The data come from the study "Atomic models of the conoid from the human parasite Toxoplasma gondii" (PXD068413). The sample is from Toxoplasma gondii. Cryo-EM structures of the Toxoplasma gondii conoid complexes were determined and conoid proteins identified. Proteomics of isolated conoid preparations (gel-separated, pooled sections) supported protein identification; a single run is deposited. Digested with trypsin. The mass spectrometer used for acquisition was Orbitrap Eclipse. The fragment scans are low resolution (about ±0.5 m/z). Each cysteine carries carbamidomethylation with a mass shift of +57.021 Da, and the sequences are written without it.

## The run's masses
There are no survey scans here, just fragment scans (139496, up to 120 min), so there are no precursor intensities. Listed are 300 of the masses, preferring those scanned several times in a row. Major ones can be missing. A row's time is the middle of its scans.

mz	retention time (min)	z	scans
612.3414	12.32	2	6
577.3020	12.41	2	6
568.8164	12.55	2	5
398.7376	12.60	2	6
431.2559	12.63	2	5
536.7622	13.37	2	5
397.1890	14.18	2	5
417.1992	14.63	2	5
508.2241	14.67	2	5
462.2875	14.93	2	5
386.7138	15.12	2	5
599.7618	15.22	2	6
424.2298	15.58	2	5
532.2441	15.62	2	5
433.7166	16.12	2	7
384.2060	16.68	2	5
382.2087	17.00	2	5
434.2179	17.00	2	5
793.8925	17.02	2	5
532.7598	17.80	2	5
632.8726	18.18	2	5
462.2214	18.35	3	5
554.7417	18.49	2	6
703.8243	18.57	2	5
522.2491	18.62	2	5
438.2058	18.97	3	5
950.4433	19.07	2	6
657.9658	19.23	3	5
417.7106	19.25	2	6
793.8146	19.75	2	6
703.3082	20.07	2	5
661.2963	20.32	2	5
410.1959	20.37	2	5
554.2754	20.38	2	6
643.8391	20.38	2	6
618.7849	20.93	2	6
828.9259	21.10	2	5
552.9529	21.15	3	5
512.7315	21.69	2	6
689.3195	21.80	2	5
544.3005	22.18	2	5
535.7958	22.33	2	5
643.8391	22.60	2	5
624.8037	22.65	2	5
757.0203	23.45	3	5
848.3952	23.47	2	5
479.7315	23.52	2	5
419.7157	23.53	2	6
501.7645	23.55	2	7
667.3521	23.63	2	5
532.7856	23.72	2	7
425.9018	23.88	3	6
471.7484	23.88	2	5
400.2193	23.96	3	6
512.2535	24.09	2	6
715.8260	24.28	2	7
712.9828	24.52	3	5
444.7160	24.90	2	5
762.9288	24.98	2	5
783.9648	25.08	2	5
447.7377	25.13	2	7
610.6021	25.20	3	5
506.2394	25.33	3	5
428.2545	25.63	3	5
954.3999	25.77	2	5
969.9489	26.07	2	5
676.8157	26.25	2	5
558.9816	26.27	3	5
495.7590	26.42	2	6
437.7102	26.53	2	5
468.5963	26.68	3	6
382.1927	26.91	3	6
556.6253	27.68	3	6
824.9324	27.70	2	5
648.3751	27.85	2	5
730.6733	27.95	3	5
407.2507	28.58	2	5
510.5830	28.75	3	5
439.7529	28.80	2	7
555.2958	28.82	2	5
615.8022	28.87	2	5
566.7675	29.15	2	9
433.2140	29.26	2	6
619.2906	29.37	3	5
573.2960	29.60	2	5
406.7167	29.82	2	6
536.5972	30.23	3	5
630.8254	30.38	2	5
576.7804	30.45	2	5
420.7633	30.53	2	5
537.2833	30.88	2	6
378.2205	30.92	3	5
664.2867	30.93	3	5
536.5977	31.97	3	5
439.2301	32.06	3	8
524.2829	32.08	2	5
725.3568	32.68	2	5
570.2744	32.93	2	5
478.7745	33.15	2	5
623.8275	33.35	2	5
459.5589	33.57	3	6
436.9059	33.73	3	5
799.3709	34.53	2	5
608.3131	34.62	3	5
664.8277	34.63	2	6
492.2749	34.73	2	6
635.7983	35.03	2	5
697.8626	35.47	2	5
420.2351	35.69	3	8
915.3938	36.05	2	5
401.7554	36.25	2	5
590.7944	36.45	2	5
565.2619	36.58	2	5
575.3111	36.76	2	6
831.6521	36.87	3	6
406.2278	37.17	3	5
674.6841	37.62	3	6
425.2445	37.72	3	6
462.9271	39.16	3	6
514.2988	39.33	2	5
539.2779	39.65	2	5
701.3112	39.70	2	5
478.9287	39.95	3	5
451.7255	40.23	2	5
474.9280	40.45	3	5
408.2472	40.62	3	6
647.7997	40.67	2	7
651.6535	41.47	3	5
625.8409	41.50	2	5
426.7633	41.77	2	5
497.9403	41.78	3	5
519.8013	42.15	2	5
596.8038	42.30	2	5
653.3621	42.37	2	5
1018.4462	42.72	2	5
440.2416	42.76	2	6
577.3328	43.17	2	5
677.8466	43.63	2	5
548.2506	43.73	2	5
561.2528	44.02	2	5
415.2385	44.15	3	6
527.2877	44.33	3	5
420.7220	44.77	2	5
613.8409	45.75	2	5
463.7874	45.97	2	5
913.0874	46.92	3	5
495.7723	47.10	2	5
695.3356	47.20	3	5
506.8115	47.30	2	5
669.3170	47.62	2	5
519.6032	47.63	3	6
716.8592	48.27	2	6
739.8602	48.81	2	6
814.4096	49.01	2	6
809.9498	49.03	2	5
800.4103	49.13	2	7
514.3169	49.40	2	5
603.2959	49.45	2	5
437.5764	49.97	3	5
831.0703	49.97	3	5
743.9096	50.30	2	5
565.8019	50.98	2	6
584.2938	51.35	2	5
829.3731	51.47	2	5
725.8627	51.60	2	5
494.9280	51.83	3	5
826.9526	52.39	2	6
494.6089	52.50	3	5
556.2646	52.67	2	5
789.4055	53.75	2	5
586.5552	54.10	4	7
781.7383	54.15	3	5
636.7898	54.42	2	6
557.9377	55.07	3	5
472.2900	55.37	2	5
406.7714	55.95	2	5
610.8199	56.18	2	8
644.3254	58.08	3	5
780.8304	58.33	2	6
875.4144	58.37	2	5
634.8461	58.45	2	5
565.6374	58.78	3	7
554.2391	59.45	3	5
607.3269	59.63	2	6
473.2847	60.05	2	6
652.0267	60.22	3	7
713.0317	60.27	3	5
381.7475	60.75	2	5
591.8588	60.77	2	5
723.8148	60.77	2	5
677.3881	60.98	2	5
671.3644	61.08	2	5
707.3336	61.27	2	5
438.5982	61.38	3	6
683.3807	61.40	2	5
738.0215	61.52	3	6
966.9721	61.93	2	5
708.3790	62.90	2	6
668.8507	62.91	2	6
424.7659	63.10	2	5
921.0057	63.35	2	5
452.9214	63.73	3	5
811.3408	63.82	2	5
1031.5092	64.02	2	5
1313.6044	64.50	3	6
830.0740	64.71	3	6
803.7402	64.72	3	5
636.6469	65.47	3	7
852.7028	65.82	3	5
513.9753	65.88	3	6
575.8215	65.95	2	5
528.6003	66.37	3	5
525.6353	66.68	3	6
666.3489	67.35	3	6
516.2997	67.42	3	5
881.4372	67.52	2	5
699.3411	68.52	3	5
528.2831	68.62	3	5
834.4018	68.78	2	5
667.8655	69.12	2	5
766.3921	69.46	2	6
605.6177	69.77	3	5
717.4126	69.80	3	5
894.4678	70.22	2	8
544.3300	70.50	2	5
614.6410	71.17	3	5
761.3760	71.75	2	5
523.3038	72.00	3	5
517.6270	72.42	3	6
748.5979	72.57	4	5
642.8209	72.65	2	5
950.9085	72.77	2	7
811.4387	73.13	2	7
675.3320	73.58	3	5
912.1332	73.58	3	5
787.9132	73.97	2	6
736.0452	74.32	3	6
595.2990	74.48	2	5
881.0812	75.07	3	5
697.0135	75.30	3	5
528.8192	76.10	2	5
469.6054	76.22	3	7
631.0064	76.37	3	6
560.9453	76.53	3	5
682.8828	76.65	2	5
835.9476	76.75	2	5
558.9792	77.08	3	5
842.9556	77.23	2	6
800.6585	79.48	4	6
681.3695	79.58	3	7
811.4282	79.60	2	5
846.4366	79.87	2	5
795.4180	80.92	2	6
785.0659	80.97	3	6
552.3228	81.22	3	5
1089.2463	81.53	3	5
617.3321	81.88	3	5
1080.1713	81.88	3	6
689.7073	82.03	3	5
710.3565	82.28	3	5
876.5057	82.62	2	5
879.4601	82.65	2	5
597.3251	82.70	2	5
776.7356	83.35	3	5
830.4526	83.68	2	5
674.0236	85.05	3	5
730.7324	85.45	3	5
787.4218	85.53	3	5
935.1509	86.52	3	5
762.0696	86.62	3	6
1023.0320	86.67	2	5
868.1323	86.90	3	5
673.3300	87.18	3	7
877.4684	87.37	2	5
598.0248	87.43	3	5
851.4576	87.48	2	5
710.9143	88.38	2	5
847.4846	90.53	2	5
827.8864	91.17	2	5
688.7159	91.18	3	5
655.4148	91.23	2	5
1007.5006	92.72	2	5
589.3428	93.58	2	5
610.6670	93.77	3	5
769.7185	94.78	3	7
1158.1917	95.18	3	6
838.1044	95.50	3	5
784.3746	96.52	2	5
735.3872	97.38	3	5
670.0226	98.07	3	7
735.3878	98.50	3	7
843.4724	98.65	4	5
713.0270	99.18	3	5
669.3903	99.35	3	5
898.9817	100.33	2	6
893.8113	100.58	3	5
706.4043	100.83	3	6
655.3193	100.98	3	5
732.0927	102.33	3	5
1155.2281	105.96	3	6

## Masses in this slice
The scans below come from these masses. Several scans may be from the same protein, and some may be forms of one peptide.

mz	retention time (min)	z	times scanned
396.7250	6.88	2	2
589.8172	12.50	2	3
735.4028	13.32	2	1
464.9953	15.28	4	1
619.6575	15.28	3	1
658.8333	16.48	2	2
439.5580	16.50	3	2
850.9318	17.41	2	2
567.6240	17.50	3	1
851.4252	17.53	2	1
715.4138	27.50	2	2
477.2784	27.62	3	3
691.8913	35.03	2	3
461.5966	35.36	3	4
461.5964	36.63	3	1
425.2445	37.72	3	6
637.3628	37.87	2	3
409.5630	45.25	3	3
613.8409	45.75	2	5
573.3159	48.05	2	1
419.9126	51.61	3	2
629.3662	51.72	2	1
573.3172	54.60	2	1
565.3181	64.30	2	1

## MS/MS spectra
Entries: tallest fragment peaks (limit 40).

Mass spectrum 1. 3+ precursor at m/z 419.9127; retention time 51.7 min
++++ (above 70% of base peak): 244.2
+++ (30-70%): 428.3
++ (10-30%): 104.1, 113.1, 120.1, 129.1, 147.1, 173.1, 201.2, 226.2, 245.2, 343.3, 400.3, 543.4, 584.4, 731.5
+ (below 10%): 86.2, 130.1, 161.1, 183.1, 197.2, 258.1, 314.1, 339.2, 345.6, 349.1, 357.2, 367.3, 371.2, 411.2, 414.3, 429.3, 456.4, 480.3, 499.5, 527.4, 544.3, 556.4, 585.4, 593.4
Rank 1: KIDAVGMSLVPK
Confidence: 50%
Alternative assignments: KLDAVGMSLVPK [50%]
Fragment annotation (top candidate):
ion	m/z
imm(L/I)	86.2
imm(M)	104.1
y1-H2O	129.1
y1	147.1
y2-H2O	226.2
y2	244.2
b3-H2O	339.2
y3	343.3
b7-H2O^2+	349.1
b3	357.2
a4	400.3
b4-NH3	411.2
b4	428.3
b4 13C	429.3
y4	456.4
b5	527.4
y5	543.4
y5 13C	544.3
b6	584.4
b6 13C	585.4
y7	731.5

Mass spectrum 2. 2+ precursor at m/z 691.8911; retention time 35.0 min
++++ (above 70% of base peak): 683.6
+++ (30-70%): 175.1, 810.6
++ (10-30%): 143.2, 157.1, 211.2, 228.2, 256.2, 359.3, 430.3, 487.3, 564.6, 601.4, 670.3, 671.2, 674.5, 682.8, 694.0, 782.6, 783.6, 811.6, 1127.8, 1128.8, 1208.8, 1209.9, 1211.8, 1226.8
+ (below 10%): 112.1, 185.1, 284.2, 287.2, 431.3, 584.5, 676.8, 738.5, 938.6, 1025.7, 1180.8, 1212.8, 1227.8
Rank 1: RVPSLTQPSLER
Confidence: 90%
Alternative assignments: none
Fragment annotation:
ion	m/z
y1-H2O	157.1
y1	175.1
a2	228.2
b2	256.2
y2-NH3	287.2
y4-NH3	487.3
y10^2+	564.6
y5-NH3	584.5
y5	601.4
p-H2O^2+	682.8
b7	782.6
b7 13C	783.6
a9	938.6
y10	1127.8
y10 13C	1128.8
a11	1180.8
b11	1208.8
b11 13C	1209.9
y11	1226.8
y11 13C	1227.8

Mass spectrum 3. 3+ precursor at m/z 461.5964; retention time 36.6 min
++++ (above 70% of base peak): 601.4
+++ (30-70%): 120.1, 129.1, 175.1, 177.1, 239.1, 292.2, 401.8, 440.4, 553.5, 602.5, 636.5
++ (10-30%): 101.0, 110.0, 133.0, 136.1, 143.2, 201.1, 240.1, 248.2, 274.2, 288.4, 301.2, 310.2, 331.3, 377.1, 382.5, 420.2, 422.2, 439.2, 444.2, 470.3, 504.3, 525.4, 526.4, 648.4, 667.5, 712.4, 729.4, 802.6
Rank 1: RVPSLTQPSLER
Confidence: 99%
Alternative assignments: none
Fragment annotation:
ion	m/z
a1 or b2^2+	129.1
y1	175.1
b3^2+	177.1
b4 or b8^2+	440.4
y4	504.3
b5	553.5
y5	601.4
y5 13C	602.5
y6	729.4

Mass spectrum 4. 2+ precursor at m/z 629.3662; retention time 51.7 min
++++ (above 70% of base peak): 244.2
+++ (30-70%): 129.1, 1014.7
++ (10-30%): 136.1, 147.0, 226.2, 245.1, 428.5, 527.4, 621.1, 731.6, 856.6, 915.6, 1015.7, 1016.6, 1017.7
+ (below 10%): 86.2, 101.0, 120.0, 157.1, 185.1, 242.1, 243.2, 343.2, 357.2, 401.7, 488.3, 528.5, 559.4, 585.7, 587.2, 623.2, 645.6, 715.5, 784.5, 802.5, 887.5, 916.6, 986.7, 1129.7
Rank 1: KIDAVGMSLVPK
Confidence: 50%
Alternative assignments: KLDAVGMSLVPK [50%]
Fragment annotation (top candidate):
ion	m/z
imm(L/I)	86.2
y1-H2O	129.1
y1	147.0
y2-H2O	226.2
b2	242.1
y2	244.2
y3	343.2
b4	428.5
b5	527.4
b5 13C	528.5
b7	715.5
y7	731.6
b8-H2O	784.5
b8	802.5
a9	887.5
b9	915.6
b9 13C	916.6
a10	986.7
b10	1014.7
b10 13C	1015.7
y10	1016.6
y10 13C	1017.7
y11	1129.7

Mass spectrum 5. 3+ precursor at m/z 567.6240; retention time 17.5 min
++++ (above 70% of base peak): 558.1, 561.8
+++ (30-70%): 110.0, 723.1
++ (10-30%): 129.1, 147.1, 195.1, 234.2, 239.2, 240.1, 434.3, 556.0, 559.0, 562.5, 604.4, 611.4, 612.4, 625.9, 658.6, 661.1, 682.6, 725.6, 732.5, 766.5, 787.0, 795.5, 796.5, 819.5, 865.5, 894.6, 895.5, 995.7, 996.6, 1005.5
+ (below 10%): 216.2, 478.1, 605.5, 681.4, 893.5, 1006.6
Rank 1: QQESRPGVSGAGLAESK
Confidence: 99%
Alternative assignments: none
Fragment annotation:
ion	m/z
y1-H2O or b2^2+	129.1
y1	147.1
y2-H2O	216.2
y2	234.2
b2-H2O	239.2
b2-NH3	240.1
y4	434.3
p-H2O^3+	561.8
y6	604.4
y6 13C	605.5
b5-H2O	611.4
y14^2+	658.6
b14-H2O^2+	661.1
y15^2+	723.1
b15-H2O^2+	725.6
y8	732.5
b7-NH3	766.5
y16^2+	787.0
y9	819.5

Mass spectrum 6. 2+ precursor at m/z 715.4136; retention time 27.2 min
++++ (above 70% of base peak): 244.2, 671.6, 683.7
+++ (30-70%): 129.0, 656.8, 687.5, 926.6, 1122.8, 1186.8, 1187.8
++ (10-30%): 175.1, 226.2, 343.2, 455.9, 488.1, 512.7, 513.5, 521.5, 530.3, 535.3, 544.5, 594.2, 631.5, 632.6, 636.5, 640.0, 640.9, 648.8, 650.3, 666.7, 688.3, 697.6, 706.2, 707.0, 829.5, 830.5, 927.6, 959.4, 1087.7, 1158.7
Rank 1: RKIDAVGM(+15.99)SLVPK
Confidence: 45%
Alternative assignments: RKLDAVGM(+15.99)SLVPK [45%]
Fragment annotation (top candidate):
ion	m/z
a1 or y1-H2O	129.0
y2-H2O	226.2
y2	244.2
y3	343.2
b9^2+	488.1
b10^2+	544.5
b11^2+	594.2
b6	683.7
y8-NH3	829.5
b10	1087.7
a11	1158.7
b11	1186.8
b11 13C	1187.8

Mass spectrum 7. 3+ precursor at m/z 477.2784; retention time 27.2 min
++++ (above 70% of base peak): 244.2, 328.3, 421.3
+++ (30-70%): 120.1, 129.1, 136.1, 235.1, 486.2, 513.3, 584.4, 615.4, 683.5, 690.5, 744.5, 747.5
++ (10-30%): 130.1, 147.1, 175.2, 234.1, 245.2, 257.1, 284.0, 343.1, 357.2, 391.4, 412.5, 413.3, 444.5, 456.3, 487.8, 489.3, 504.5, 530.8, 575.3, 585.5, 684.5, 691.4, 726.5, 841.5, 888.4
Rank 1: RKIDAVGM(+15.99)SLVPK
Confidence: 50%
Alternative assignments: RKLDAVGM(+15.99)SLVPK [50%]
Fragment annotation (top candidate):
ion	m/z
a1 or y1-H2O	129.1
y1	147.1
y2	244.2
b4^2+ or a2	257.1
y3	343.1
b8^2+	444.5
y4	456.3
b9^2+	487.8
b4	513.3
b5	584.4
b5 13C	585.5
b6	683.5
b6 13C	684.5
y6	690.5
y6 13C	691.4
y7	747.5

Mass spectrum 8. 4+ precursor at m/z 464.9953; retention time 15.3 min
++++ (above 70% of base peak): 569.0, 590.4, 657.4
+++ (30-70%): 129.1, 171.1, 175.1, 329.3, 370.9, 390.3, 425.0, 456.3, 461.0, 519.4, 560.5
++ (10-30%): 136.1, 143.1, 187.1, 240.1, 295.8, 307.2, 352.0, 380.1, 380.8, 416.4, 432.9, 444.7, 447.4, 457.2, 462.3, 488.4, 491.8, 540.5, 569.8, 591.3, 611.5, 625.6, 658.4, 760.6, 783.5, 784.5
Relative to scan 5, this peptide measures about 156.10 Da heavier. Moved by the same mass: scan 5's y2 to 390.3 (y3 here), y4 to 590.4 (y5 here), y6 to 760.6 (y7 here).
Rank 1: QQESRPGVSGAGLAESKR
Confidence: 99%
Alternative assignments: none
Fragment annotation:
ion	m/z
y1	175.1
b2-NH3	240.1
y5^2+	295.8
y7^2+	380.8
y3	390.3
y8^2+	416.4
y9^2+	444.7
y10^2+	488.4
y4	519.4
b11-H2O^2+	540.5
b12-H2O^2+	569.0
y5	590.4
y5 13C	591.3
y7	760.6
b7	783.5

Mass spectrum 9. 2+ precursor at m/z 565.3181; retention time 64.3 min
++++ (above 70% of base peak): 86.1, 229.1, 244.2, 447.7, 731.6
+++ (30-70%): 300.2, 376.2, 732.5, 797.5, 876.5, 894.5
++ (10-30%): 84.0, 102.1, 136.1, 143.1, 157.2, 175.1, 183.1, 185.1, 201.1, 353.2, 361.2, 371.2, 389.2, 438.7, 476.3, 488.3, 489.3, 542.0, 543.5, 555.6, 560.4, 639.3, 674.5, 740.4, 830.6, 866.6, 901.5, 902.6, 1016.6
Rank 1: IDAVGMSLVPK
Confidence: 50%
Alternative assignments: LDAVGMSLVPK [50%]
Fragment annotation (top candidate):
ion	m/z
a2	201.1
b2	229.1
y2	244.2
b3	300.2
a4	371.2
y5	543.5
y6	674.5
y7	731.6
y7 13C	732.5
y8	830.6
y9	901.5
y9 13C	902.6
y10	1016.6

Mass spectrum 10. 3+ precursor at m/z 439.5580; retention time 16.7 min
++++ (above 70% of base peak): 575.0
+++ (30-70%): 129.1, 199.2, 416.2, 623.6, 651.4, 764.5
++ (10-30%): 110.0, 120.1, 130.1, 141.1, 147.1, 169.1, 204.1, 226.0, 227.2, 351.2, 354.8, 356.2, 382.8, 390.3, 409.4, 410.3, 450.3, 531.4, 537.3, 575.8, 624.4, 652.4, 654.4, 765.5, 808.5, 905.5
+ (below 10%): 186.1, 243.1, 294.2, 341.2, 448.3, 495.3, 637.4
Rank 1: APSRPGPSESFGK
Confidence: 99%
Alternative assignments: none
Fragment annotation:
ion	m/z
imm(F)	120.1
y1-H2O	129.1
a2	141.1
y1	147.1
b2	169.1
y2-H2O	186.1
y2	204.1
y3	351.2
y10^3+	354.8
y12^3+	416.2
y10^2+	531.4
y11^2+	575.0
y12^2+	623.6
y6	654.4
y8	808.5
y9	905.5

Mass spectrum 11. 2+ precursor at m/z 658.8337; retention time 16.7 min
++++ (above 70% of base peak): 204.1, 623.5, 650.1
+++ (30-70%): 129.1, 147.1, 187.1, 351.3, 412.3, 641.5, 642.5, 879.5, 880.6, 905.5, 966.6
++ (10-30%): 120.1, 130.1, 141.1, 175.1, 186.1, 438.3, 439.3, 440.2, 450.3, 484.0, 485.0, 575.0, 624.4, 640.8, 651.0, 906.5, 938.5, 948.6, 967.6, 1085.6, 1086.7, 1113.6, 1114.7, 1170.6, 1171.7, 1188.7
The same neutral mass as scan 10, in a different charge state and at about the same time. Recurring here: that scan's y1, y2, y3, y9, y11^2+ and y12^2+.
Rank 1: APSRPGPSESFGK
Confidence: 99%
Alternative assignments: none
Fragment annotation:
ion	m/z
imm(F)	120.1
y1-H2O	129.1
a2	141.1
y1	147.1
y2-H2O	186.1
y2	204.1
y3	351.3
b4	412.3
y4	438.3
b10^2+	484.0
y11^2+	575.0
y12^2+	623.5
p-H2O^2+	650.1
b9	879.5
y9	905.5
y9 13C	906.5
a10	938.5
b10-H2O	948.6
b10	966.6
b10 13C	967.6
a11	1085.6
b11	1113.6
b12	1170.6
b12 13C	1171.7

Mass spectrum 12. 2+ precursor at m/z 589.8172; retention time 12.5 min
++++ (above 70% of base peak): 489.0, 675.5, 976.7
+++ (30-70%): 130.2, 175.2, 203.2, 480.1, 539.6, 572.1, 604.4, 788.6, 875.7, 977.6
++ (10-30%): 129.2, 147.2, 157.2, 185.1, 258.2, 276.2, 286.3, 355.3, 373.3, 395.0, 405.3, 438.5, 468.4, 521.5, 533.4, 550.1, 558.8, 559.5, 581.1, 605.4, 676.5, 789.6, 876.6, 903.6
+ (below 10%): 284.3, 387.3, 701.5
Rank 1: TTTSLAAKEEK
Confidence: 99%
Alternative assignments: none
Fragment annotation:
ion	m/z
y1-H2O	129.2
y1-NH3	130.2
y1	147.2
a2	175.2
b2-H2O	185.1
b2	203.2
y2-H2O	258.2
y2 or a3	276.2
b3-H2O	286.3
b4-H2O	373.3
y3-H2O	387.3
y7^2+	395.0
y3	405.3
y8^2+	438.5
y9^2+	489.0
y4	533.4
y10^2+	539.6
p-H2O^2+	581.1
y5	604.4
y5 13C	605.4
y6	675.5
y6 13C	676.5
y7	788.6
y7 13C	789.6
y8	875.7
y8 13C	876.6
b9	903.6
y9	976.7
y9 13C	977.6

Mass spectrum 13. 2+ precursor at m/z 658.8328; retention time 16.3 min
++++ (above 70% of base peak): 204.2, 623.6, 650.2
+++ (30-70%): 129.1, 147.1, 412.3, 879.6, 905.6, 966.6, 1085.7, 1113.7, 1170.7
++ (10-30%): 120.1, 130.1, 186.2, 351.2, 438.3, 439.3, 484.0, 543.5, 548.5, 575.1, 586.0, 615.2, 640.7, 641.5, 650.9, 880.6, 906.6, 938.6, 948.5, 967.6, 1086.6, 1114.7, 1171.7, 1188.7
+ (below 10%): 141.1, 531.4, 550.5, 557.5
The same neutral mass as scan 10, at another charge and at about the same time. The peaks in common include scan 10's y1, y2, y3, y9, y10^2+, y11^2+ and y12^2+.
Rank 1: APSRPGPSESFGK
Confidence: 99%
Alternative assignments: none
Fragment annotation:
ion	m/z
imm(F)	120.1
y1-H2O	129.1
a2	141.1
y1	147.1
y2-H2O	186.2
y2	204.2
y3	351.2
b4	412.3
y4	438.3
b10^2+	484.0
y10^2+	531.4
b6-H2O or b11-H2O^2+	548.5
b11^2+	557.5
y11^2+	575.1
b12^2+	586.0
y12^2+	623.6
p-H2O^2+	650.2
b9	879.6
b9 13C	880.6
y9	905.6
y9 13C	906.6
a10	938.6
b10-H2O	948.5
b10	966.6
b10 13C	967.6
b11	1113.7
b11 13C	1114.7
b12	1170.7
b12 13C	1171.7

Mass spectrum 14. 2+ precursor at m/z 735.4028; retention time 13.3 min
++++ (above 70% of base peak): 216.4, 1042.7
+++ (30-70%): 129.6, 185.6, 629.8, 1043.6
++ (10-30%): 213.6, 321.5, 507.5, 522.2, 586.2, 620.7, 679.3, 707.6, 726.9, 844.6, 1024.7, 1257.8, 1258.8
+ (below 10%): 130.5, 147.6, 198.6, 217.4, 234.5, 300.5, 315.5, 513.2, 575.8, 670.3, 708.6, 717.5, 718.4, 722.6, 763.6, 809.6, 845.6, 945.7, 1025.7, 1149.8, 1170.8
Rank 1: IVSKPTHSLGESSK
Confidence: 99%
Alternative assignments: none
Fragment annotation:
ion	m/z
y1-H2O	129.6
y1	147.6
a2	185.6
b2	213.6
y2-H2O	216.4
y2	234.5
b3	300.5
y3	321.5
y5	507.5
y10-H2O^2+	513.2
y10^2+	522.2
b11^2+	575.8
y11^2+	586.2
y6	620.7
y12^2+	629.8
y13-H2O^2+	670.3
y13^2+	679.3
y7	707.6
y7 13C	708.6
b7	763.6
y8	844.6
y8 13C	845.6
y9	945.7
y10-H2O	1024.7
y10	1042.7
y10 13C	1043.6
b11	1149.8
y11	1170.8
y12	1257.8
y12 13C	1258.8

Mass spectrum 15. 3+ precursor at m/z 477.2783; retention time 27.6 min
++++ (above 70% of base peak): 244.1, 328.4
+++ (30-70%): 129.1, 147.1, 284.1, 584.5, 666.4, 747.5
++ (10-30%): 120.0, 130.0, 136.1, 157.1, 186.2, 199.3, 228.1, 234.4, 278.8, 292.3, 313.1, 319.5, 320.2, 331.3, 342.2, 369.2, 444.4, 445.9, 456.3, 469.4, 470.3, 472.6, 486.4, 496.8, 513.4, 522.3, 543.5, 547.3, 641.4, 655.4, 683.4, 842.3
Rank 1: RKIDAVGM(+15.99)SLVPK
Confidence: 50%
Alternative assignments: RKLDAVGM(+15.99)SLVPK [50%]
Fragment annotation (top candidate):
ion	m/z
a1 or y1-H2O	129.1
y1	147.1
y2	244.1
b6^2+	342.2
b8^2+	444.4
y4	456.3
b4	513.4
y5	543.5
b5	584.5
b6	683.4
y7	747.5

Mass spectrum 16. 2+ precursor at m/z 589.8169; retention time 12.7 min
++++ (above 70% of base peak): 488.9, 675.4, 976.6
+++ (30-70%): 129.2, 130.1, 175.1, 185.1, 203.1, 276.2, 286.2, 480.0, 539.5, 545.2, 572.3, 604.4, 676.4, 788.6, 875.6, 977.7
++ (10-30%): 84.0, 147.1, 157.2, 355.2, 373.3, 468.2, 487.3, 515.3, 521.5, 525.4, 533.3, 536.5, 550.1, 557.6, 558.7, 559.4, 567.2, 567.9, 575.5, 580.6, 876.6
Same precursor as scan 12 and at about the same time. The peaks in common include that scan's y4, y5, y6, y7, y8, y9, y9^2+ and y10^2+.
Rank 1: TTTSLAAKEEK
Confidence: 99%
Alternative assignments: none
Fragment annotation:
ion	m/z
y1-H2O	129.2
y1	147.1
a2	175.1
b2-H2O	185.1
b2	203.1
y2 or a3	276.2
b3-H2O	286.2
b4-H2O	373.3
y9^2+	488.9
y4-H2O	515.3
y4	533.3
y10^2+	539.5
b6	575.5
y5	604.4
y6	675.4
y6 13C	676.4
y7	788.6
y8	875.6
y8 13C	876.6
y9	976.6
y9 13C	977.7

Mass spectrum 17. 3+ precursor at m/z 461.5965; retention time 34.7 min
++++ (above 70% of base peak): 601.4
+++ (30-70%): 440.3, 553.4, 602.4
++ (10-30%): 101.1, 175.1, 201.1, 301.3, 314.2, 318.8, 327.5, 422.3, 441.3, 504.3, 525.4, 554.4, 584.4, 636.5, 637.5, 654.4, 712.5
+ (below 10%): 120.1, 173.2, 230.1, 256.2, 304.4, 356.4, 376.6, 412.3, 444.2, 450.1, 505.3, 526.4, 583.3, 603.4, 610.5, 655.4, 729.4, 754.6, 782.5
Same neutral mass as scan 2, at another charge and at about the same time. Shared peaks include scan 2's b2, b7, y1 and y5.
Rank 1: RVPSLTQPSLER
Confidence: 99%
Alternative assignments: none
Fragment annotation:
ion	m/z
y1	175.1
b2	256.2
y5^2+	301.3
b6-H2O^2+	318.8
y6-H2O^2+	356.4
a4	412.3
b4-H2O	422.3
b4 or b8^2+	440.3
y4	504.3
y4 13C	505.3
a5	525.4
b5	553.4
b5 13C	554.4
y5-H2O	583.3
y5-NH3	584.4
y5	601.4
y5 13C	602.4
b6-H2O	636.5
b6-H2O 13C	637.5
b6	654.4
y6	729.4
b7	782.5

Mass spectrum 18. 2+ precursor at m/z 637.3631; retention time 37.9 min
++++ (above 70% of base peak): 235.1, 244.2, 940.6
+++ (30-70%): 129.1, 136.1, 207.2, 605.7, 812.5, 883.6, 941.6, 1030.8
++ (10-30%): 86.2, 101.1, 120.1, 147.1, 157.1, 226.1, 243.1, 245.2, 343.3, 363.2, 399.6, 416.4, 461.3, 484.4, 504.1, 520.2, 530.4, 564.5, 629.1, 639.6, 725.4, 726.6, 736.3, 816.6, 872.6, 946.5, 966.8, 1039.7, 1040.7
Rank 1: KIDAVGM(+15.99)SLVPK
Confidence: 45%
Alternative assignments: KLDAVGM(+15.99)SLVPK [45%]
Fragment annotation (top candidate):
ion	m/z
imm(L/I)	86.2
a1	101.1
y1-H2O	129.1
y1	147.1
y2-H2O	226.1
y2	244.2
y3	343.3
b11^2+ or y11-H2O^2+	564.5
b10	1030.8

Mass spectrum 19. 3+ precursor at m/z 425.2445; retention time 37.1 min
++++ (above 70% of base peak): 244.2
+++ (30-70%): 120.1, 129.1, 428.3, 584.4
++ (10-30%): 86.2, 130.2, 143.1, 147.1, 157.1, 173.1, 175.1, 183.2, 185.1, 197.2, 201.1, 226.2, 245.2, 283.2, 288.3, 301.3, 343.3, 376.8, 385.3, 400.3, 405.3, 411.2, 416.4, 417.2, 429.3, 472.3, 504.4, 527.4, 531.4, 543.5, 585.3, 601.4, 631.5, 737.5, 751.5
Rank 1: KIDAVGM(+15.99)SLVPK
Confidence: 50%
Alternative assignments: KLDAVGM(+15.99)SLVPK [50%]
Fragment annotation (top candidate):
ion	m/z
imm(L/I)	86.2
y1-H2O	129.1
y1	147.1
y2-H2O	226.2
y2	244.2
y3	343.3
b4-NH3	411.2
b4	428.3
b5	527.4
y5	543.5
b6	584.4

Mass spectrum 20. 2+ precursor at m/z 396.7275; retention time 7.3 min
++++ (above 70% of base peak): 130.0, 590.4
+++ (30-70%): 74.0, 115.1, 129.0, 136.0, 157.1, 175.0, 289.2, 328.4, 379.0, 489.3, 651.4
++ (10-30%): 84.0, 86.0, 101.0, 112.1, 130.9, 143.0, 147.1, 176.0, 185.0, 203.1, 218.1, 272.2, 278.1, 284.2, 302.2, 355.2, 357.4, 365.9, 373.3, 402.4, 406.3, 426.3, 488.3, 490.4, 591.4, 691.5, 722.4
Relative to scan 16, the neutral mass is about 386.18 Da lighter. Recurring here: scan 16's b2 and y1. Moved by the same mass: that scan's y5 to 218.1 (y2 here), y6 to 289.2 (y3 here), y7 to 402.4 (y4 here), y8 to 489.3 (y5 here), y9 to 590.4 (y6 here).
Rank 1: TTTSLAAK
Confidence: 99%
Alternative assignments: none
Fragment annotation:
ion	m/z
a1	74.0
imm(L/I)	86.0
y1-H2O	129.0
y1	147.1
a2	175.0
b2-H2O	185.0
b2	203.1
y2	218.1
y3-NH3	272.2
y3	289.2
b4-H2O	373.3
y4	402.4
y5	489.3
y5 13C	490.4
y6	590.4
y6 13C	591.4
y7	691.5

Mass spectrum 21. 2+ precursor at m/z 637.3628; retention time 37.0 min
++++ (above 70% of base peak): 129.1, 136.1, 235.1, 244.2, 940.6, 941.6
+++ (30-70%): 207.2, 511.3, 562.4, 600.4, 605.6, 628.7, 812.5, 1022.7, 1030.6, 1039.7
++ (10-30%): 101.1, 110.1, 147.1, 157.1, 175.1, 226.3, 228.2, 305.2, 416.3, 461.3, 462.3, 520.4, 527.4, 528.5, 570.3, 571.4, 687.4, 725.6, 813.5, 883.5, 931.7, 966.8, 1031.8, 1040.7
Rank 1: KIDAVGM(+15.99)SLVPK
Confidence: 40%
Alternative assignments: KLDAVGM(+15.99)SLVPK [40%]; HPVGTTVAPLGPK [5%]
Fragment annotation (top candidate):
ion	m/z
a1	101.1
y1-H2O	129.1
y1	147.1
y2-H2O	226.3
y2	244.2
b5	527.4
p-H2O^2+	628.7
b9	931.7
b10	1030.6
b10 13C	1031.8

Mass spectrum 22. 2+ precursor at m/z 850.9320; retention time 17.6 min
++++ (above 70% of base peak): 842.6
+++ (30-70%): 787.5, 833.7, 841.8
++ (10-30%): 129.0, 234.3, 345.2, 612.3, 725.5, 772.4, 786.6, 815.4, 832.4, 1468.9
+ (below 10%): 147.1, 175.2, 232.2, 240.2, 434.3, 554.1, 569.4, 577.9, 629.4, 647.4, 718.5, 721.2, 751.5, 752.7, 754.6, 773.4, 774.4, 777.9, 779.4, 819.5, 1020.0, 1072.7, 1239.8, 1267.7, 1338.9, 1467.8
Same neutral mass as scan 5, in a different charge state and at about the same time. Recurring here: scan 5's y2, y4 and y9.
Rank 1: QQESRPGVSGAGLAESK
Confidence: 99%
Alternative assignments: none
Fragment annotation:
ion	m/z
y2	234.3
b2-NH3	240.2
y3-H2O	345.2
y4	434.3
b12^2+	577.9
b5-NH3	612.3
b5	629.4
b15-H2O^2+	725.5
b16^2+ or y16-H2O^2+	777.9
y9	819.5
p-H2O^2+	841.8
y12	1072.7
a13	1239.8
b13	1267.7
b14	1338.9
b15	1467.8

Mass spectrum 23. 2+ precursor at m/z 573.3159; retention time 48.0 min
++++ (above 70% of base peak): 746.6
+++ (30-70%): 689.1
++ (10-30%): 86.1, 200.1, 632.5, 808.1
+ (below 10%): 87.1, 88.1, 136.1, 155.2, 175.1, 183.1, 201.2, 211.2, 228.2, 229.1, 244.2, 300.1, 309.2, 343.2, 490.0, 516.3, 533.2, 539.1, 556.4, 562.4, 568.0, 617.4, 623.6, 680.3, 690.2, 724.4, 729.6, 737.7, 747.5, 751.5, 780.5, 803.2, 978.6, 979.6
Rank 1: IDAVGM(+15.99)SLVPK
Confidence: 45%
Alternative assignments: LDAVGM(+15.99)SLVPK [45%]
Fragment annotation (top candidate):
ion	m/z
b2-H2O	211.2
y2	244.2
b3	300.1
y3	343.2
b8	803.2

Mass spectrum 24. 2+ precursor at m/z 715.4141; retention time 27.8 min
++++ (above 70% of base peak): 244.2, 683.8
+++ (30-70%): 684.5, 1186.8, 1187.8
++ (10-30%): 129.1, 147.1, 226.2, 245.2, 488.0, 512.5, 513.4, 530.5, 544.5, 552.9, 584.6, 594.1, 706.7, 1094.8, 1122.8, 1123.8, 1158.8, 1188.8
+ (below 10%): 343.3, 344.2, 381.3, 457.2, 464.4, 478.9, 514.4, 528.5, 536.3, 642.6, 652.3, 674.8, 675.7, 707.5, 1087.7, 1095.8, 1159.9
Rank 1: RKIDAVGM(+15.99)SLVPK
Confidence: 50%
Alternative assignments: RKLDAVGM(+15.99)SLVPK [50%]
Fragment annotation (top candidate):
ion	m/z
a1 or y1-H2O	129.1
y1	147.1
y2-H2O	226.2
y2	244.2
y3	343.3
b3-NH3	381.3
b9^2+	488.0
b4	513.4
b10^2+	544.5
b5	584.6
b11^2+	594.1
b12^2+	642.6
b6	683.8
p-H2O^2+	706.7
b10	1087.7
a11	1158.8
b11	1186.8
b11 13C	1187.8

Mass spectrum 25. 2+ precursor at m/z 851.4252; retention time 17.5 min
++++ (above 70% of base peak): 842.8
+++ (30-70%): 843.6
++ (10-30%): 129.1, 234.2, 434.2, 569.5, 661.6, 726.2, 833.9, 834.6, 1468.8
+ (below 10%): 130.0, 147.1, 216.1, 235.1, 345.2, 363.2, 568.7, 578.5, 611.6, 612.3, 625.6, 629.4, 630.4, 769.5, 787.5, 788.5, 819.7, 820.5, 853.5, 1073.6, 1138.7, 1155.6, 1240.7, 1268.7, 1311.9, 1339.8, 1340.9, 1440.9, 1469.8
Against scan 5, the neutral mass is about 0.99 Da heavier. The peaks in common include scan 5's y1, y2 and y4.
Rank 1: Q(+0.98)QESRPGVSGAGLAESK
Confidence: 55%
Alternative assignments: QQ(+0.98)ESRPGVSGAGLAESK [20%]
Fragment annotation (top candidate):
ion	m/z
y1-H2O	129.1
y1	147.1
y2-H2O	216.1
y2	234.2
y3-H2O	345.2
y3	363.2
y4	434.2
b12-H2O^2+	569.5
b12^2+	578.5
b5-H2O	612.3
b5	630.4
b14-H2O^2+	661.6
b15-H2O^2+	726.2
p-H2O^2+	842.8
b12-NH3	1138.7
b12	1155.6
a13	1240.7
b13	1268.7
b14	1339.8
b14 13C	1340.9
b15	1468.8
b15 13C	1469.8

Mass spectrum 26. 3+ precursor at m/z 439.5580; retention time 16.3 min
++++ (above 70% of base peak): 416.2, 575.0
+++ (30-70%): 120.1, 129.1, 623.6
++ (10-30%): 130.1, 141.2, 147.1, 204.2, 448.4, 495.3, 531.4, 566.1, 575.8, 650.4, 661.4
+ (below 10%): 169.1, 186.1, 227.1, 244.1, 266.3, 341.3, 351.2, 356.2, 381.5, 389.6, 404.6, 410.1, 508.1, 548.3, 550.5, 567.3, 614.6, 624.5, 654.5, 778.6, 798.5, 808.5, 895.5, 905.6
Same precursor as scan 10 and at about the same time. Recurring here: that scan's y2, y3, y6, y8, y10^2+, y11^2+, y12^2+ and y12^3+.
Rank 1: APSRPGPSESFGK
Confidence: 99%
Alternative assignments: none
Fragment annotation:
ion	m/z
imm(F)	120.1
y1-H2O	129.1
a2	141.2
y1	147.1
b2	169.1
y2-H2O	186.1
y2	204.2
y3	351.2
y8^2+	404.6
y12^3+	416.2
y10^2+	531.4
y11^2+	575.0
y12^2+	623.6
y6	654.5
y8	808.5

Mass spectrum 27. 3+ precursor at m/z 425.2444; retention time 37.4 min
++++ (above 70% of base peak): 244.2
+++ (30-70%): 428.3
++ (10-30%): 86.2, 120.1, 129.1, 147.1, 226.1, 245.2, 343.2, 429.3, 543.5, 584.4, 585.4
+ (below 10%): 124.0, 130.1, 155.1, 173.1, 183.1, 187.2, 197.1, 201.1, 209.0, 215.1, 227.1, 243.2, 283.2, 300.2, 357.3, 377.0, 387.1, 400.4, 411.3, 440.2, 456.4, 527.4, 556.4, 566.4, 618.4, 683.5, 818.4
Rank 1: KIDAVGM(+15.99)SLVPK
Confidence: 50%
Alternative assignments: KLDAVGM(+15.99)SLVPK [50%]
Fragment annotation (top candidate):
ion	m/z
imm(L/I)	86.2
y1-H2O	129.1
y1	147.1
y2-H2O	226.1
y2	244.2
y3	343.2
b3	357.3
b4-NH3	411.3
b4	428.3
b4 13C	429.3
y4	456.4
b5	527.4
y5	543.5
b6-H2O	566.4
b6	584.4
b6 13C	585.4
b8	818.4

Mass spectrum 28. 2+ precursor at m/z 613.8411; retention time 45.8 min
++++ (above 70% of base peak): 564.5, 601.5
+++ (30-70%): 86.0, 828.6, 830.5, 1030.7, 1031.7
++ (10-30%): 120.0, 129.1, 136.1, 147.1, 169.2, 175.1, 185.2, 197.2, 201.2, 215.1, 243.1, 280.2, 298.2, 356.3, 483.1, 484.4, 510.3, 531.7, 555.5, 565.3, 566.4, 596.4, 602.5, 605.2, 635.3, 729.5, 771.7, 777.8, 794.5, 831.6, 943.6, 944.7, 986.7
Relative to scan 3, this peptide measures about 156.10 Da lighter. Recurring here: scan 3's y1, y5 and y6.
Rank 1: VPSLTQPSLER
Confidence: 99%
Alternative assignments: none
Fragment annotation:
ion	m/z
imm(L/I)	86.0
a2	169.2
y1	175.1
b2	197.2
y6-H2O^2+	356.3
y10-H2O^2+	555.5
y10^2+	564.5
y5	601.5
y5 13C	602.5
p-H2O^2+	605.2
y6	729.5
y7	830.5
y7 13C	831.6
y8	943.6
y8 13C	944.7
y9	1030.7
y9 13C	1031.7

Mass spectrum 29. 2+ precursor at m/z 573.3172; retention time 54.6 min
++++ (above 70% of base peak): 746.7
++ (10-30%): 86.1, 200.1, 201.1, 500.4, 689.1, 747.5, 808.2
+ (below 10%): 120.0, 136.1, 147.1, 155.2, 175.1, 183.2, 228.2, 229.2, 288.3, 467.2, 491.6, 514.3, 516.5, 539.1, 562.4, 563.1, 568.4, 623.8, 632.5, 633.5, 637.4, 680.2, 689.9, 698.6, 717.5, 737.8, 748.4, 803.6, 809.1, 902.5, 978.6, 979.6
Rank 1: IDAVGM(+15.99)SLVPK
Confidence: 50%
Alternative assignments: LDAVGM(+15.99)SLVPK [50%]
Fragment annotation (top candidate):
ion	m/z
y1	147.1
b2	229.2
b9	902.5

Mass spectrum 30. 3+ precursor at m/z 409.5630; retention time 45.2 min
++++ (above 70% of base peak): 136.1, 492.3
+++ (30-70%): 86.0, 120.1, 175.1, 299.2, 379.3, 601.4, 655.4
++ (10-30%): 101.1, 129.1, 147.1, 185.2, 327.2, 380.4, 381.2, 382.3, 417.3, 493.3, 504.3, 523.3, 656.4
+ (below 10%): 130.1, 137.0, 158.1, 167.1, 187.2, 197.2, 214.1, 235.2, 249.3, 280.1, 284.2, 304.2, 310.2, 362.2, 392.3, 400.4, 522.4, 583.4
The same neutral mass as scan 28, at another charge. Shared peaks include scan 28's b2, y1 and y5.
Rank 1: VPSLTQPSLER
Confidence: 99%
Alternative assignments: none
Fragment annotation:
ion	m/z
imm(L/I)	86.0
y1-NH3	158.1
y1	175.1
b2	197.2
b3	284.2
y2	304.2
b7^2+	362.2
b4-H2O	379.3
b4-H2O 13C	380.4
y3	417.3
y4	504.3
y5-H2O	583.4
y5	601.4

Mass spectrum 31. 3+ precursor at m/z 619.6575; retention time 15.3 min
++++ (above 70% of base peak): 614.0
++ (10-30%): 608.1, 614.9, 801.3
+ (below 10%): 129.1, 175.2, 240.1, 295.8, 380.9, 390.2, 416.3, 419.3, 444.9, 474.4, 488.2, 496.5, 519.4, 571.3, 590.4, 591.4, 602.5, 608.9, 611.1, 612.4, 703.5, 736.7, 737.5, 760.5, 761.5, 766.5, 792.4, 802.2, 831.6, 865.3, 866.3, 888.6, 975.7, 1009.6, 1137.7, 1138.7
Same neutral mass as scan 8, at another charge and at about the same time. Recurring here: scan 8's y1, y3, y4, y5, y5^2+, y7, y7^2+ and y9^2+.
Rank 1: QQESRPGVSGAGLAESKR
Confidence: 99%
Alternative assignments: none
Fragment annotation:
ion	m/z
y1	175.2
b2-NH3	240.1
y5^2+	295.8
y7^2+	380.9
y3	390.2
y9^2+	444.9
y4	519.4
y5	590.4
y5 13C	591.4
b5-NH3	612.4
p-H2O^3+	614.0
y6	703.5
y15^2+	736.7
y7	760.5
y7 13C	761.5
b7-NH3	766.5
y16^2+	801.3
y8	831.6
y9	888.6
y10	975.7
b10-NH3	1009.6

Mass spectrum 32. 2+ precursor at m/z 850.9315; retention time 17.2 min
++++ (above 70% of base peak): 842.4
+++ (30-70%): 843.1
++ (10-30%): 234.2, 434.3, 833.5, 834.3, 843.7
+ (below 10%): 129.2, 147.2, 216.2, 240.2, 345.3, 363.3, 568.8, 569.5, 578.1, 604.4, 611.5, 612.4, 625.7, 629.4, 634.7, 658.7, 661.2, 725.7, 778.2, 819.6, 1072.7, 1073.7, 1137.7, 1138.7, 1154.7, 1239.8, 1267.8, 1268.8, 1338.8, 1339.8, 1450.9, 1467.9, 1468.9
The same precursor as scan 22 and at about the same time. Shared peaks include scan 22's b5, b13, b14, b15, y2, y4, y9 and y12.
Rank 1: QQESRPGVSGAGLAESK
Confidence: 99%
Alternative assignments: none
Fragment annotation:
ion	m/z
y1-H2O	129.2
y1	147.2
y2-H2O	216.2
y2	234.2
b2-NH3	240.2
y3-H2O	345.3
y3	363.3
y4	434.3
y6	604.4
b5-H2O	611.5
b5-NH3	612.4
b5	629.4
y14^2+	658.7
b14-H2O^2+	661.2
y9	819.6
y12	1072.7
y12 13C	1073.7
b12-NH3	1137.7
b12-NH3 13C	1138.7
b12	1154.7
a13	1239.8
b13	1267.8
b13 13C	1268.8
b14	1338.8
b14 13C	1339.8
b15-NH3	1450.9
b15	1467.9
b15 13C	1468.9

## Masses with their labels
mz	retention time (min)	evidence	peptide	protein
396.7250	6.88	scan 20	TTTSLAAK	Uncharacterized protein (A0A125YPZ5)
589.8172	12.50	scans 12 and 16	TTTSLAAKEEK	Uncharacterized protein (A0A125YPZ5)
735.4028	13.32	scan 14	IVSKPTHSLGESSK	a variant or close relative of Uncharacterized protein (A0A125YPZ5)
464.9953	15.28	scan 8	QQESRPGVSGAGLAESKR	Uncharacterized protein (A0A125YPZ5)
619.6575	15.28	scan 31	QQESRPGVSGAGLAESKR	Uncharacterized protein (A0A125YPZ5)
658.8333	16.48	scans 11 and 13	APSRPGPSESFGK	Uncharacterized protein (A0A125YPZ5)
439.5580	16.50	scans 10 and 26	APSRPGPSESFGK	Uncharacterized protein (A0A125YPZ5)
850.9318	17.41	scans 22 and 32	QQESRPGVSGAGLAESK	Uncharacterized protein (A0A125YPZ5)
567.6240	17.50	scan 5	QQESRPGVSGAGLAESK	Uncharacterized protein (A0A125YPZ5)
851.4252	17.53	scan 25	Q(+0.98)QESRPGVSGAGLAESK (uncertain)	Uncharacterized protein (A0A125YPZ5), if the peptide is right
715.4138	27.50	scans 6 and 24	RKIDAVGM(+15.99)SLVPK (I or L uncertain)	Uncharacterized protein (A0A125YPZ5)
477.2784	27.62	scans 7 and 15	RKIDAVGM(+15.99)SLVPK (I or L uncertain)	Uncharacterized protein (A0A125YPZ5)
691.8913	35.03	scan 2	RVPSLTQPSLER	Uncharacterized protein (A0A125YPZ5)
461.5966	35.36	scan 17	RVPSLTQPSLER	Uncharacterized protein (A0A125YPZ5)
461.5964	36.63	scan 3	RVPSLTQPSLER	Uncharacterized protein (A0A125YPZ5)
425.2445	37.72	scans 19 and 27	KIDAVGM(+15.99)SLVPK (I or L uncertain)	Uncharacterized protein (A0A125YPZ5)
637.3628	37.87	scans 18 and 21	KIDAVGM(+15.99)SLVPK (I or L uncertain)	Uncharacterized protein (A0A125YPZ5)
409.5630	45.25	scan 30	VPSLTQPSLER	Uncharacterized protein (A0A125YPZ5)
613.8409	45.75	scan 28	VPSLTQPSLER	Uncharacterized protein (A0A125YPZ5)
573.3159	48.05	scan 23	IDAVGM(+15.99)SLVPK (I or L uncertain)	Uncharacterized protein (A0A125YPZ5)
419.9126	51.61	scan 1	KIDAVGMSLVPK (I or L uncertain)	Uncharacterized protein (A0A125YPZ5)
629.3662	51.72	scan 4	KIDAVGMSLVPK (I or L uncertain)	Uncharacterized protein (A0A125YPZ5)
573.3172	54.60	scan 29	IDAVGM(+15.99)SLVPK (I or L uncertain)	Uncharacterized protein (A0A125YPZ5)
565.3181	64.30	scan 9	IDAVGMSLVPK (I or L uncertain)	Uncharacterized protein (A0A125YPZ5)

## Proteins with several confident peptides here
- Scans 1, 2, 3, 4, 5, 6, 7, 8, 9, 10, 11, 12, 13, 14, 15, 16, 17, 18, 19, 20, 22, 23, 24, 26, 27, 28, 29, 30, 31 and 32: 11 peptides of Uncharacterized protein (TGME49_245640, A0A125YPZ5) or of its close relatives. Scans 21 and 25 may belong here too.